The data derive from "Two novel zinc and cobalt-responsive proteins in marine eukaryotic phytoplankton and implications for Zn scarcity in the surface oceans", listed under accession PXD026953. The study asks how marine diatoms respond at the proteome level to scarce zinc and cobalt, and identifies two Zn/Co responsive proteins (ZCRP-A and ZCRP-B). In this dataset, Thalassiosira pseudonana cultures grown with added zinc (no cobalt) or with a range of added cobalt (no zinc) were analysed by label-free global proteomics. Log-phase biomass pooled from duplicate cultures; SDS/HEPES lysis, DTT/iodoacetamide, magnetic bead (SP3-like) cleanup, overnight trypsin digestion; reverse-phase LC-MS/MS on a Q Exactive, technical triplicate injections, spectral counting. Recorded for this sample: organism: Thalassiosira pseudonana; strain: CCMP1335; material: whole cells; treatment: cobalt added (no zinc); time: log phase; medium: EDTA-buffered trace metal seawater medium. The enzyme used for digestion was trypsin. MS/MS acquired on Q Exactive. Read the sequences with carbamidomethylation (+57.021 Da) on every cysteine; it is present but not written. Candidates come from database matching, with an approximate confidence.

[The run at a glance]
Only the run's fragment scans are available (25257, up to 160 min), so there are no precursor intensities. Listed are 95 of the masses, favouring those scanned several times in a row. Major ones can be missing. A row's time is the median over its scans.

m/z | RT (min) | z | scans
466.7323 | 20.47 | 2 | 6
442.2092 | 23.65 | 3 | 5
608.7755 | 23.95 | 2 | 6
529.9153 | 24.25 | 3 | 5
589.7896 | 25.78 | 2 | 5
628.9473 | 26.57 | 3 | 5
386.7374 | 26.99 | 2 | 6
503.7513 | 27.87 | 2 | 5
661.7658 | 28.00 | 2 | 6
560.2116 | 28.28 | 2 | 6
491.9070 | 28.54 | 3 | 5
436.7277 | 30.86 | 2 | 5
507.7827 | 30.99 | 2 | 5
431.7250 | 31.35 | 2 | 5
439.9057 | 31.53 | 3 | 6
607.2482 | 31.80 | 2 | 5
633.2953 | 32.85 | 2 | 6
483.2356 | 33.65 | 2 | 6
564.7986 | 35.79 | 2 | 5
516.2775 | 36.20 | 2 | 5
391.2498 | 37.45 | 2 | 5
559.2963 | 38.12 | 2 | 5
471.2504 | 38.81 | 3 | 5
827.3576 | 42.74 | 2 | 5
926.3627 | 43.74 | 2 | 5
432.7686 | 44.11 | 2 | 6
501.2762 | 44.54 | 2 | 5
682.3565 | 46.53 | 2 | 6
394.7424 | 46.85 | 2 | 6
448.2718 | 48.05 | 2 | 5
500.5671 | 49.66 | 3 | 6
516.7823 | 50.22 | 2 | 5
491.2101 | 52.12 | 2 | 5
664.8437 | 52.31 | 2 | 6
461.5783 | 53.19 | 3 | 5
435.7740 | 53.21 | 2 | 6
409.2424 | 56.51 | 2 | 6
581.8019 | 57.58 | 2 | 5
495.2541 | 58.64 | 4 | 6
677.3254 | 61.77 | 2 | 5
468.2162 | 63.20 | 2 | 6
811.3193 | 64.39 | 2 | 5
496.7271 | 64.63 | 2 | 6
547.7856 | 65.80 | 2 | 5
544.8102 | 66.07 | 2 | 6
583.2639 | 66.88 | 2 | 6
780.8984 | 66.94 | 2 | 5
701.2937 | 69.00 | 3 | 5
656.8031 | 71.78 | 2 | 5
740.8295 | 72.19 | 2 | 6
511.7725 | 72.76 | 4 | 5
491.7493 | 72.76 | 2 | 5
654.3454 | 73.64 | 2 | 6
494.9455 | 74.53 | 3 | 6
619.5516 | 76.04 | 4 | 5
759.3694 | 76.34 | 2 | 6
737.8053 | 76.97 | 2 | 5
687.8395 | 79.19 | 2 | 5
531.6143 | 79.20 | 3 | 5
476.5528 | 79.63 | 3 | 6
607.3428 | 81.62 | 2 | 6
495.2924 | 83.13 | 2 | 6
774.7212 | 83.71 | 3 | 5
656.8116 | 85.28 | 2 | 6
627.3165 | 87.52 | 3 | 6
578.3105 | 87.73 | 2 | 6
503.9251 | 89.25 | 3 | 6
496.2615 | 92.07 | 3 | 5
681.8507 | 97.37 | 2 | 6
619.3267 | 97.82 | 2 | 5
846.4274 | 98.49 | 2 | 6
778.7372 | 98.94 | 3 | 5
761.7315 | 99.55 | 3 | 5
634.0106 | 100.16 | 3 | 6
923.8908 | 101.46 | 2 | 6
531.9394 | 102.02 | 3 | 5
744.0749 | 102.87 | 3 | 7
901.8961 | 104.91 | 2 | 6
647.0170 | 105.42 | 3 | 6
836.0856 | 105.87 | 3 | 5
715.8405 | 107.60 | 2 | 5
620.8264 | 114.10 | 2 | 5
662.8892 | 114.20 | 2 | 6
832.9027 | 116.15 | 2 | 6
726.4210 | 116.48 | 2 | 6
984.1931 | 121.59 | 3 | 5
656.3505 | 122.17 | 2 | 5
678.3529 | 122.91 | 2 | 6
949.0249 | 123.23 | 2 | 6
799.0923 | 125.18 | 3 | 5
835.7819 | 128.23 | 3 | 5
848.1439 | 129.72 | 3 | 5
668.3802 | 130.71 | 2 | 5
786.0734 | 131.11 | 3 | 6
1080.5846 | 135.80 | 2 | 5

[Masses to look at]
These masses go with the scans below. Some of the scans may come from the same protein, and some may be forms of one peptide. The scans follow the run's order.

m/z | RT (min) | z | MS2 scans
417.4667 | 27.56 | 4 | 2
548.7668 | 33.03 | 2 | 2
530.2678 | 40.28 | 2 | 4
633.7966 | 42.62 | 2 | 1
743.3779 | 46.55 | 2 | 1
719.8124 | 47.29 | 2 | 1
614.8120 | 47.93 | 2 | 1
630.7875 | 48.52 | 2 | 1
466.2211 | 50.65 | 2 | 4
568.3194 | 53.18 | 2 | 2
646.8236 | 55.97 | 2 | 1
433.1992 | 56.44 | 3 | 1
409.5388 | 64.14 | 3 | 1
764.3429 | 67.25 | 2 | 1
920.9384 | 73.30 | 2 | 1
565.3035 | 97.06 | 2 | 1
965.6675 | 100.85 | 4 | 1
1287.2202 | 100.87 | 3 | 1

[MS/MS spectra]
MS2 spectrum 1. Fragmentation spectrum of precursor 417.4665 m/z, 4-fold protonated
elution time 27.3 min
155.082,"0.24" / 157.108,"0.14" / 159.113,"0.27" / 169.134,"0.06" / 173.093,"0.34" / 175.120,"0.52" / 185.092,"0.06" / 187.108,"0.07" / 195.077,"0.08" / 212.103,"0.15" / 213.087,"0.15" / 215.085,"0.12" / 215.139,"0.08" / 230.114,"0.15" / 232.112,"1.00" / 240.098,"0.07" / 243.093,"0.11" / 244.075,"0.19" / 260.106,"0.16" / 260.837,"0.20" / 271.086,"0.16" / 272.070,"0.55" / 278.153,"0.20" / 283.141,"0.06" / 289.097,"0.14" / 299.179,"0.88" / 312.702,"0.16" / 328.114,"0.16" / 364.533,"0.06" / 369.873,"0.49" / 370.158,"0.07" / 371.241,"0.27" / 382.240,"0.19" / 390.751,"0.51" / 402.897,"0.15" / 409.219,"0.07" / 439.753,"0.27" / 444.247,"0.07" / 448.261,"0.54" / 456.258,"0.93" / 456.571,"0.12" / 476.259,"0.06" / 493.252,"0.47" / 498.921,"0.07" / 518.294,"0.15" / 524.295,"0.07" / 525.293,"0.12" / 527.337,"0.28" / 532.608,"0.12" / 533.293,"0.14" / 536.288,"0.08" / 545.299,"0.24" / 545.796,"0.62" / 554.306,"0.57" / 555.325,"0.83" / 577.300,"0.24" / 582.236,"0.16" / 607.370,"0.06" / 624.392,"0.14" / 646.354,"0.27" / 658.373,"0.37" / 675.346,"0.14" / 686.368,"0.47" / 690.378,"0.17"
First choice: ATQCVPDDRPRPVR [99%]
Interpreted peaks: 155.082 = b2-H2O, 157.108 = y1-H2O, 173.093 = b2, 175.120 = y1, 185.092 = PD-CO internal, 212.103 = TQ-H2O internal, 213.087 = PD internal, 230.114 = TQ internal, 232.112 = CV-CO internal, 260.106 = CV internal, 260.837 = y6+++, 283.141 = b3-H2O, 289.097 = QC internal, 299.179 = y7+++, 312.702 = y5++, 328.114 = PDD internal, 369.873 = y9+++, 371.241 = y3, 382.240 = y6-NH3++, 390.751 = y6++, 402.897 = y10+++, 439.753 = y7-NH3++, 448.261 = y7++, 498.921 = y12+++, 525.293 = DRPR internal, 527.337 = y4, 532.608 = y13+++, 545.299 = y9-H2O++, 545.796 = y9-NH3++, 554.306 = y9++, 607.370 = y5-NH3, 624.392 = y5, 675.346 = y11-NH3++

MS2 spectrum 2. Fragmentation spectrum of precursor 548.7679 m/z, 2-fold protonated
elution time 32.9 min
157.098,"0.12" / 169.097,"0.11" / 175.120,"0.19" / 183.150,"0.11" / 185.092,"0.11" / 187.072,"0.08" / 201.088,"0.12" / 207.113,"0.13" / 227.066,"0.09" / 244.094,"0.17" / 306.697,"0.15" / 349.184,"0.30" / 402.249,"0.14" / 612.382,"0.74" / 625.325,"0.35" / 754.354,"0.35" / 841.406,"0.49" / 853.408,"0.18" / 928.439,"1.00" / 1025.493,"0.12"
First choice: APSSEYISSR [99%]
Interpreted peaks: 157.098 = PS-CO internal, 169.097 = b2, 175.120 = y1, 185.092 = PS internal, 349.184 = y3, 841.406 = y7, 928.439 = y8, 1025.493 = y9

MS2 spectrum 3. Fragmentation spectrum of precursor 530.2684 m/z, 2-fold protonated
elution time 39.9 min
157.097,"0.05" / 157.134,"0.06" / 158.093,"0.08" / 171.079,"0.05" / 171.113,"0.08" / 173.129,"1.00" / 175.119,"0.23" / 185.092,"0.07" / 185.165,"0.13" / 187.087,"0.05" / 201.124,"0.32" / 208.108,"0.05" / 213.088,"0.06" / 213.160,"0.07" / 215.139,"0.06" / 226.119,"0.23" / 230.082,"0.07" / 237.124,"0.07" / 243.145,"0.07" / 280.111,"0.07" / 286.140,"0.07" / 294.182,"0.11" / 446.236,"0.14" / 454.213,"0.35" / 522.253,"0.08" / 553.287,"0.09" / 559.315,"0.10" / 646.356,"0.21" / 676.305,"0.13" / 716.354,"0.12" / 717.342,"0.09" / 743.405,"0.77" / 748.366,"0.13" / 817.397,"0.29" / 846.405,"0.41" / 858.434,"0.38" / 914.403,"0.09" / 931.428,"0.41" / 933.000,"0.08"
First choice: KNTYVCFK [99%]
Interpreted peaks: 226.119 = b2-NH3, 243.145 = b2, 294.182 = y2, 454.213 = y3, 553.287 = y4, 716.354 = y5, 817.397 = y6, 914.403 = y7-NH3, 931.428 = y7

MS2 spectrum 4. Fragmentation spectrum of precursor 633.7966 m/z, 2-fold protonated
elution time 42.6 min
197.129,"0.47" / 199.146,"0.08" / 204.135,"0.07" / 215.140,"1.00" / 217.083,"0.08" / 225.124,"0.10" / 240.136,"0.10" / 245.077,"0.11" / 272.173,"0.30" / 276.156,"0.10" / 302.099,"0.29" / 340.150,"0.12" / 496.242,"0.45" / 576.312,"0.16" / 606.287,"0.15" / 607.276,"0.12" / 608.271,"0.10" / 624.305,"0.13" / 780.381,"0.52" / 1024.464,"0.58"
First choice: EIDEGVQGYEK [95%]
Interpreted peaks: 215.140 = a2, 217.083 = DE-CO internal, 225.124 = b2-H2O, 245.077 = DE internal, 276.156 = y2, 302.099 = DEG internal, 340.150 = b3-H2O, 496.242 = y4, 606.287 = y5-H2O, 607.276 = y5-NH3, 624.305 = y5, 780.381 = y7, 1024.464 = y9

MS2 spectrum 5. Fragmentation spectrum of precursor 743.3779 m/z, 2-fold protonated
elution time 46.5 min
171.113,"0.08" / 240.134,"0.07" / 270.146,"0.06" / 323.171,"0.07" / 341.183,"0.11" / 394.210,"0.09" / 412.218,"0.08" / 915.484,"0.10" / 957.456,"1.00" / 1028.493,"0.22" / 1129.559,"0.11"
First choice: AVSVTAPGGGPCTGVR [90%]
Interpreted peaks: 171.113 = b2, 240.134 = b3-H2O, 270.146 = TAP internal, 957.456 = y10, 1028.493 = y11, 1129.559 = y12

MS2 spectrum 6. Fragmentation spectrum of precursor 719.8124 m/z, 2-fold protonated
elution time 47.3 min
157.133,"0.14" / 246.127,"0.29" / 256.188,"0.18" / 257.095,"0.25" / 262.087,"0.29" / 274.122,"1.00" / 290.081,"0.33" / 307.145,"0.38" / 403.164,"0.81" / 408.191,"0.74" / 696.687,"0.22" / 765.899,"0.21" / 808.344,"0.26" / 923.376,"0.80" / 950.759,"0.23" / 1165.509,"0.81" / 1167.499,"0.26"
First choice: LCEIDGDEVTCK [99%]
Interpreted peaks: 246.127 = a2, 262.087 = TC internal, 274.122 = b2, 290.081 = CE internal, 307.145 = y2, 403.164 = b3, 408.191 = y3, 808.344 = y7, 923.376 = y8, 1165.509 = y10

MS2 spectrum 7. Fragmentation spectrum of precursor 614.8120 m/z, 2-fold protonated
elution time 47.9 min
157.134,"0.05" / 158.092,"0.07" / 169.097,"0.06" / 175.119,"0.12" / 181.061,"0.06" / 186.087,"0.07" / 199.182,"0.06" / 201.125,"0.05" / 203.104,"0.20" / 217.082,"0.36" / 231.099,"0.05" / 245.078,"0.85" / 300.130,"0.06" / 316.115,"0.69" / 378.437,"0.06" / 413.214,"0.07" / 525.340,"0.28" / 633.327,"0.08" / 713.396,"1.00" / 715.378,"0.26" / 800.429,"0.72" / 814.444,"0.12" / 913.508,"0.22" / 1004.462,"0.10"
First choice: DEALSPAVEAAR [90%]
Interpreted peaks: 158.092 = y1-NH3, 169.097 = PA internal, 175.119 = y1, 201.125 = LS internal, 217.082 = a2, 245.078 = b2, 316.115 = b3, 713.396 = y7, 800.429 = y8, 913.508 = y9

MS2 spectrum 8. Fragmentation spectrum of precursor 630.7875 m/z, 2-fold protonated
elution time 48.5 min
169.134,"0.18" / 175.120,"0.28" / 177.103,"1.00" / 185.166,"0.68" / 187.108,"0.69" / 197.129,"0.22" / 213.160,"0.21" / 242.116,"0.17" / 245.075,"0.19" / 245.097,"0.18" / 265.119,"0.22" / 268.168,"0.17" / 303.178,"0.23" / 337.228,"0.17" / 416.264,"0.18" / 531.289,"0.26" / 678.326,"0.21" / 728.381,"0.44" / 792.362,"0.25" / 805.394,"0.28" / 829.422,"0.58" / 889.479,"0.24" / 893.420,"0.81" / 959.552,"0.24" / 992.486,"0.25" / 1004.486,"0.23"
First choice: GFYTNM[Oxidation]DIQR [99%]
Interpreted peaks: 175.120 = y1, 177.103 = a2, 303.178 = y2, 416.264 = y3, 531.289 = y4, 678.326 = y5, 792.362 = y6, 829.422 = y7-CH4SO, 893.420 = y7, 992.486 = y8-CH4SO

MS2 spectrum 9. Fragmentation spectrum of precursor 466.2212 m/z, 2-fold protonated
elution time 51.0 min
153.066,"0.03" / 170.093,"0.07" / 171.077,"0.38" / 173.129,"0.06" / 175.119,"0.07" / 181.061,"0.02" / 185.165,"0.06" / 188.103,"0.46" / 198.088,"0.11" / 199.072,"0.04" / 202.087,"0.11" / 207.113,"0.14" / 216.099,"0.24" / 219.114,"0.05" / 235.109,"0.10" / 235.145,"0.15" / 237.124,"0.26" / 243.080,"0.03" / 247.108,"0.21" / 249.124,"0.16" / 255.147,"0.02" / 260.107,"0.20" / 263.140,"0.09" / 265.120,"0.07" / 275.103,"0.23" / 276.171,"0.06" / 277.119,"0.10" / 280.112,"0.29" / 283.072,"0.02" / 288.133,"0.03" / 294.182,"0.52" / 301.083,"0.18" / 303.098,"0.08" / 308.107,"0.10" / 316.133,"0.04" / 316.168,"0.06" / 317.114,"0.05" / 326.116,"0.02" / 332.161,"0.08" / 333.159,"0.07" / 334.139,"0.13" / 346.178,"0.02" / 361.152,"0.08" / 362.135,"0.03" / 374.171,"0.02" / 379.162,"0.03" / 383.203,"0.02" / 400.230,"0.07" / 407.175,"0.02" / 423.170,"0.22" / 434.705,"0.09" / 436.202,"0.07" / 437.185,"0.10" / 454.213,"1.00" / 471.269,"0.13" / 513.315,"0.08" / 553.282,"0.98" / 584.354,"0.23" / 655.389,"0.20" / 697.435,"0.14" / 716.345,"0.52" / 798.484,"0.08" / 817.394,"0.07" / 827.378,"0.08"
Compared with scan 3, the neutral mass is about 128.09 Da lighter. Recurring here: scan 3's y2, y3, y4, y5 and y6.
First choice: NTYVCFK [99%]
Interpreted peaks: 188.103 = a2, 198.088 = b2-H2O, 199.072 = b2-NH3, 216.099 = b2, 235.145 = YV-CO internal, 237.124 = TY-CO internal, 247.108 = TY-H2O internal, 260.107 = VC internal, 263.140 = YV internal, 265.120 = TY internal, 276.171 = y2-H2O, 280.112 = CF-CO internal, 294.182 = y2, 308.107 = CF internal, 361.152 = b3-H2O, 362.135 = b3-NH3, 379.162 = b3, 407.175 = VCF internal, 423.170 = YVC internal, 436.202 = y3-H2O, 437.185 = y3-NH3, 454.213 = y3, 553.282 = y4, 716.345 = y5, 817.394 = y6

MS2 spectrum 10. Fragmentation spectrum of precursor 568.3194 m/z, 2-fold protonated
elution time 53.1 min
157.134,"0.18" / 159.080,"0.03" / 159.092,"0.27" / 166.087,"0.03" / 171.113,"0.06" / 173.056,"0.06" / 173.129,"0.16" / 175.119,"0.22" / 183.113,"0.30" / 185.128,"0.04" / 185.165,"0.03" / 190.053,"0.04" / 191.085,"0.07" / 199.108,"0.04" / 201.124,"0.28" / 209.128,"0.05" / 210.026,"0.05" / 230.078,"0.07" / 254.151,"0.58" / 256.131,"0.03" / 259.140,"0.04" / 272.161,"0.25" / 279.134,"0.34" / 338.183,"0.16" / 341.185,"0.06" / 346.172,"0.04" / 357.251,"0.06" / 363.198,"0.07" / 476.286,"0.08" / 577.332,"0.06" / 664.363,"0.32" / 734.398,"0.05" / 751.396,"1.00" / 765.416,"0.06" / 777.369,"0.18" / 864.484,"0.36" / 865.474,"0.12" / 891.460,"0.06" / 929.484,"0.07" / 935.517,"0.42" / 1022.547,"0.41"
First choice: ISALSSTISTR [99%]
Interpreted peaks: 157.134 = AL-CO internal, 173.129 = a2, 175.119 = y1, 183.113 = b2-H2O, 185.128 = AL internal, 201.124 = b2, 254.151 = b3-H2O, 259.140 = y2-NH3, 272.161 = b3, 346.172 = y3-NH3, 363.198 = y3, 476.286 = y4, 577.332 = y5, 664.363 = y6, 751.396 = y7, 864.484 = y8, 935.517 = y9, 1022.547 = y10

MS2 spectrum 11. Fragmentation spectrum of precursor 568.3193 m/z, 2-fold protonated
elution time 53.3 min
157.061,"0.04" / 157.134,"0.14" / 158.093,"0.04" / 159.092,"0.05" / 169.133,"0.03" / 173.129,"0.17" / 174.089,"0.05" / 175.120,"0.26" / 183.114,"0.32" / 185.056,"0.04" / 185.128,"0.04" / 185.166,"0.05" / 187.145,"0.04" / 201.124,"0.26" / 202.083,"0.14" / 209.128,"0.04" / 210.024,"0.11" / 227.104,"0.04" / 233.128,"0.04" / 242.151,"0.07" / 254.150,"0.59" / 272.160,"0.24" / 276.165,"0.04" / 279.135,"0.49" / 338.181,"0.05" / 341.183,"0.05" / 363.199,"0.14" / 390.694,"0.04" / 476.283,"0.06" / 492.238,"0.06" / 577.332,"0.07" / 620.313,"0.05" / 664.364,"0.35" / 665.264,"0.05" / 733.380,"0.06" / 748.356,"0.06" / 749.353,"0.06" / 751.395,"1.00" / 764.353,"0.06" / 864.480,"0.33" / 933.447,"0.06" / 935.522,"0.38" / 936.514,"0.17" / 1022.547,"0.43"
The same precursor as scan 10 and at about the same time. Recurring here: scan 10's y3, y4, y5, y6, y7, y8, y9 and y10.
First choice: ISALSSTISTR [99%]
Interpreted peaks: 157.134 = AL-CO internal, 158.093 = y1-NH3, 173.129 = a2, 175.120 = y1, 183.114 = b2-H2O, 185.128 = AL internal, 201.124 = b2, 254.150 = b3-H2O, 272.160 = b3, 276.165 = y2, 363.199 = y3, 476.283 = y4, 577.332 = y5, 664.364 = y6, 733.380 = y7-H2O, 751.395 = y7, 864.480 = y8, 935.522 = y9, 1022.547 = y10

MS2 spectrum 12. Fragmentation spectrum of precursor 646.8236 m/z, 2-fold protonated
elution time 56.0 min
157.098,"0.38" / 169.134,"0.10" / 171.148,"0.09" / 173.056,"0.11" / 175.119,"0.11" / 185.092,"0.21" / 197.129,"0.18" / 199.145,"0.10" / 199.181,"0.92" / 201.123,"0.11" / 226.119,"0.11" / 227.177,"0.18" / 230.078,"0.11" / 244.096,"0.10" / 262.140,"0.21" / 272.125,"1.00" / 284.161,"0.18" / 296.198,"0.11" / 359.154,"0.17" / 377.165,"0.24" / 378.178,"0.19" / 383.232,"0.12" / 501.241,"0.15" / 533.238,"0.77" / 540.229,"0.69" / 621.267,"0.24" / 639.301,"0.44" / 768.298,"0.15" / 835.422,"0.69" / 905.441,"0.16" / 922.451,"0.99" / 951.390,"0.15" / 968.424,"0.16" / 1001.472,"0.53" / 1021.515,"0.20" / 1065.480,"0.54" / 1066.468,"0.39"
First choice: GDVVSPVVYDDK [99%]
Interpreted peaks: 157.098 = SP-CO internal, 169.134 = PV-CO internal, 171.148 = VV-CO internal, 173.056 = b2, 185.092 = SP internal, 197.129 = PV internal, 199.145 = VV internal, 262.140 = y2, 272.125 = b3, 284.161 = VSP internal, 296.198 = PVV internal, 359.154 = y3-H2O, 377.165 = y3, 540.229 = y4, 639.301 = y5, 835.422 = y7, 905.441 = y8-NH3, 922.451 = y8, 1021.515 = y9
Probable second peptide in the scan: ILPSLM[Oxidation]NECAK, charge 2, m/z 646.32; its peaks: 227.177 = b2, 378.178 = y3, 621.267 = y5, 768.298 = y6, 968.424 = y8

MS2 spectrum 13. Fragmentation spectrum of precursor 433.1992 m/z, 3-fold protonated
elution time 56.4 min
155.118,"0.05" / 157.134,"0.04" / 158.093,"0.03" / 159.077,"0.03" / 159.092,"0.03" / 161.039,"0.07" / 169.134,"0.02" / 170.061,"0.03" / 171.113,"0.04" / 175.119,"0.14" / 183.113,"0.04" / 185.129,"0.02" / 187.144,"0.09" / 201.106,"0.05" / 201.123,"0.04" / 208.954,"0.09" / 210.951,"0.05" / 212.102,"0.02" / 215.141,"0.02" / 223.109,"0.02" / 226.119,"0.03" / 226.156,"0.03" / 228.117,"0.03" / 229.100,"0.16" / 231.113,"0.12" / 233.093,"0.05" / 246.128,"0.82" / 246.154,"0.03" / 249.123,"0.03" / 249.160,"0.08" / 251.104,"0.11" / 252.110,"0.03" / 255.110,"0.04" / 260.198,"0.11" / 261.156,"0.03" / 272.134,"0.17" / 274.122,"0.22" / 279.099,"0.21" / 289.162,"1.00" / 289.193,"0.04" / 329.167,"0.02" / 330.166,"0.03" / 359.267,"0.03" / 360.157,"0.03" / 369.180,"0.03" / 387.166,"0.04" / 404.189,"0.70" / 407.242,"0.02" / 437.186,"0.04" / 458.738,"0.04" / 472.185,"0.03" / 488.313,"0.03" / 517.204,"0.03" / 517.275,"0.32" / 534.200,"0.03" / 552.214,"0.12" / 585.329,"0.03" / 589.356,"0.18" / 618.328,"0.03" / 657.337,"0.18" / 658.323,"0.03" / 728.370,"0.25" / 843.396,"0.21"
First choice: CLYDAGTLDNR [99%]
Interpreted peaks: 158.093 = y1-NH3, 159.077 = GT internal, 175.119 = y1, 187.144 = TL-CO internal, 215.141 = TL internal, 246.128 = a2, 251.104 = YD-CO internal, 272.134 = y2-NH3, 274.122 = b2, 279.099 = YD internal, 289.162 = y2, 329.167 = y6-H2O++, 330.166 = TLD internal, 387.166 = y3-NH3, 404.189 = y3, 437.186 = b3, 517.275 = y4, 534.200 = b4-H2O, 552.214 = b4, 618.328 = y5, 657.337 = y6-H2O, 658.323 = y6-NH3, 728.370 = y7-H2O, 843.396 = y8-H2O

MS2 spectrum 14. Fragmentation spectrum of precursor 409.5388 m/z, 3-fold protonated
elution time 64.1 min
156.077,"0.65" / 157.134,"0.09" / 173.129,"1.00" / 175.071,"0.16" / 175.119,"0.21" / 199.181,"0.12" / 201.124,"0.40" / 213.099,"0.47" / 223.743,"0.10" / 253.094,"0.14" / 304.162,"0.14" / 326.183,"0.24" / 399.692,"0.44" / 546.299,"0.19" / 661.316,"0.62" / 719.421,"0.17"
First choice: SLDIHDLEER [99%]
Interpreted peaks: 173.129 = a2, 175.119 = y1, 201.124 = b2, 253.094 = HD internal, 304.162 = y2, 399.692 = y6++, 661.316 = y5

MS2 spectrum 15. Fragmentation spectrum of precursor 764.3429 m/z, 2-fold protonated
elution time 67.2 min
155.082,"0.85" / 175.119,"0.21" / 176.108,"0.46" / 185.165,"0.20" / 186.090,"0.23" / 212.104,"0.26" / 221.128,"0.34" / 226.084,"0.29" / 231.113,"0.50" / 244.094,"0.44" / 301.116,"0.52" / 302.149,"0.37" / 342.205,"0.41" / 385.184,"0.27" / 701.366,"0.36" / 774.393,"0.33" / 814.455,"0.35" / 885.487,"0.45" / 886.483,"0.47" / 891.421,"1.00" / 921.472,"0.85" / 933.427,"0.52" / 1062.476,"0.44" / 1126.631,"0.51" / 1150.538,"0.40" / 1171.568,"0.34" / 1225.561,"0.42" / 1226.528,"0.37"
First choice: GPFYETNIEDEGR picked at isotope +1 [90%]
Interpreted peaks: 155.082 = b2, 175.119 = y1, 302.149 = b3, 933.427 = y8, 1062.476 = y9

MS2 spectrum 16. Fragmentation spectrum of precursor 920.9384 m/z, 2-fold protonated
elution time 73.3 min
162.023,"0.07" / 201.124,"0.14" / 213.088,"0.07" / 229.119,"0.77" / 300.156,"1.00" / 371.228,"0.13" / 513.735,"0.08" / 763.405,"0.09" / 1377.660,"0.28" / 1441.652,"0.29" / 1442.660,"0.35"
First choice: VEAVPDSTYDM[Oxidation]IGGLEK picked at isotope +1 [90%]
Interpreted peaks: 201.124 = a2, 213.088 = PD internal, 229.119 = b2, 300.156 = b3, 371.228 = y3-H2O, 763.405 = y7, 1377.660 = y13-CH4SO, 1441.652 = y13, 1442.660 = y13 13C

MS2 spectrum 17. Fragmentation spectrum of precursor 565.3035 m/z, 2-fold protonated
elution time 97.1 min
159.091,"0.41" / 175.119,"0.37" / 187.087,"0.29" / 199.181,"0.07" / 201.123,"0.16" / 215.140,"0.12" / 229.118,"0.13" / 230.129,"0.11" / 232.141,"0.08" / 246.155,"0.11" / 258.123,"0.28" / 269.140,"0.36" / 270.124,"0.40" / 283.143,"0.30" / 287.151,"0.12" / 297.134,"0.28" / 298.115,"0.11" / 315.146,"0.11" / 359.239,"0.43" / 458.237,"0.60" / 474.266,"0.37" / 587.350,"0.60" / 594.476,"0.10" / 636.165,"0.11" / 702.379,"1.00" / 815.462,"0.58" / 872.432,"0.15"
First choice: QWLDLDIAR [99%]
Interpreted peaks: 159.091 = W immonium, 175.119 = y1, 201.123 = LD-CO internal, 229.118 = LD internal, 246.155 = y2, 287.151 = a2, 297.134 = b2-H2O, 298.115 = b2-NH3, 315.146 = b2, 359.239 = y3, 474.266 = y4, 587.350 = y5, 702.379 = y6, 815.462 = y7

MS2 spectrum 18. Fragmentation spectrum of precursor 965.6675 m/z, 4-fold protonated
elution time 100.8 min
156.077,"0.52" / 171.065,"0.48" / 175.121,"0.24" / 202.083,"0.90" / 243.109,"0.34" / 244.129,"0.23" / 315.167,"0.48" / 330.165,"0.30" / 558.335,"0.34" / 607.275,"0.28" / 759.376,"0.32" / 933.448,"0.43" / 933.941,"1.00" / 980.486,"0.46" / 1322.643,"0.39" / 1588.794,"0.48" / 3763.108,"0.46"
First choice: SNLYEYGQYNGVADASDCAEACVNEVTSSM[Oxidation]AAQLR [60%]; else something unlisted [40%]
Interpreted peaks: 175.121 = y1, 202.083 = b2, 315.167 = b3, 330.165 = EVT internal, 558.335 = y5, 607.275 = b5, 980.486 = y9, 1322.643 = y12

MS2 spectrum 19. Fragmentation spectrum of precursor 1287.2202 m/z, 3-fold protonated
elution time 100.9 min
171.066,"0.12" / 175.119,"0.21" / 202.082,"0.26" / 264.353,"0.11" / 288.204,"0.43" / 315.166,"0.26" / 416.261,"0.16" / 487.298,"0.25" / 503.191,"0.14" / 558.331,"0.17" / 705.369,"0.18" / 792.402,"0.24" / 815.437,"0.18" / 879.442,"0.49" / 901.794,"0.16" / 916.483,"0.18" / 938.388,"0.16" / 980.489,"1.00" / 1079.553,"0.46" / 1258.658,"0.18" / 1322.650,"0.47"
First choice: SNLYEYGQYNGVADASDCAEACVNEVTSSM[Oxidation]AAQLR [90%]
Interpreted peaks: 175.119 = y1, 202.082 = b2, 288.204 = y2, 315.166 = b3, 416.261 = y3, 487.298 = y4, 503.191 = CVNE internal, 558.331 = y5, 705.369 = y6, 792.402 = y7, 815.437 = y8-CH4SO, 879.442 = y8, 916.483 = y9-CH4SO, 938.388 = b8-NH3, 980.489 = y9, 1079.553 = y10, 1322.650 = y12

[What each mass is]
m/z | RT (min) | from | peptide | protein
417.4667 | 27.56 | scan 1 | ATQCVPDDRPRPVR | WSC domain-containing protein (B8C6H5)
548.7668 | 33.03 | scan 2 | APSSEYISSR | Uncharacterized protein (B8LDR1)
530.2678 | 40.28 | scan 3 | KNTYVCFK | WSC domain-containing protein (B8C6H5)
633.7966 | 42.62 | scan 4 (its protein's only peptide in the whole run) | EIDEGVQGYEK | NAD(P)-binding protein (B8C8A8) (rests on one peptide)
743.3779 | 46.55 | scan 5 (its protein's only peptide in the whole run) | AVSVTAPGGGPCTGVR | Cold-shock DNA-binding domain-containing protein (B8CFX9) (rests on one peptide)
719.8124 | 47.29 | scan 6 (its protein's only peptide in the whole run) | LCEIDGDEVTCK | DUF1275 domain-containing protein (B5YP52) (rests on one peptide)
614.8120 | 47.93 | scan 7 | DEALSPAVEAAR | Uncharacterized protein (B8LDR1)
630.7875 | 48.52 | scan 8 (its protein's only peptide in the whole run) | GFYTNM[Oxidation]DIQR | peptidylprolyl isomerase (B8C931) (rests on one peptide)
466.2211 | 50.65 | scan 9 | NTYVCFK | WSC domain-containing protein (B8C6H5)
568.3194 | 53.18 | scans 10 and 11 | ISALSSTISTR | RPT6
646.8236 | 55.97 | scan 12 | GDVVSPVVYDDK | Uncharacterized protein (B8LDR1)
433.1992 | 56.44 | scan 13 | CLYDAGTLDNR | WSC domain-containing protein (B8C6H5)
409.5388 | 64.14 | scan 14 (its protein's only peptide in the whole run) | SLDIHDLEER | CUE domain-containing protein (B5YNS4) (rests on one peptide)
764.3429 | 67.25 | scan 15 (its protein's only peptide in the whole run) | GPFYETNIEDEGR picked at isotope +1 | peptidylprolyl isomerase (B8C931) (rests on one peptide)
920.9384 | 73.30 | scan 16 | VEAVPDSTYDM[Oxidation]IGGLEK picked at isotope +1 | RPT6
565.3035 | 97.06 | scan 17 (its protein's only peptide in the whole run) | QWLDLDIAR | Transmembrane protein (B8C4M7) (rests on one peptide)
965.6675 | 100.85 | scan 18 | SNLYEYGQYNGVADASDCAEACVNEVTSSM[Oxidation]AAQLR (uncertain) | WSC domain-containing protein (B8C6H5), if the peptide is right
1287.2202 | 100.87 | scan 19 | SNLYEYGQYNGVADASDCAEACVNEVTSSM[Oxidation]AAQLR | WSC domain-containing protein (B8C6H5)

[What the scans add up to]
- Scans 1, 3, 9, 13 and 19: 5 peptides of WSC domain-containing protein (THAPSDRAFT_23684, B8C6H5, Thalassiosira pseudonana). These scans cover residues 34-47, 68-102, 115-125 and 151-158 of its 176 residues. Scan 18 may belong here too.
- Scans 2, 7 and 12: 3 peptides of Uncharacterized protein (THAPSDRAFT_11337, B8LDR1, Thalassiosira pseudonana). These scans cover residues 169-180, 252-261 and 305-316 of its 375 residues.
- Scans 8 and 15: 2 peptides of peptidylprolyl isomerase (THAPSDRAFT_36431, B8C931, Thalassiosira pseudonana). These scans cover residues 106-115 and 162-174 of its 264 residues.
- Scans 10, 11 and 16: 2 peptides of 26S proteasome ATPase regulatory subunit 6 (RPT6, B8BTH7, Thalassiosira pseudonana). These scans cover residues 28-38 and 140-156 of its 404 residues.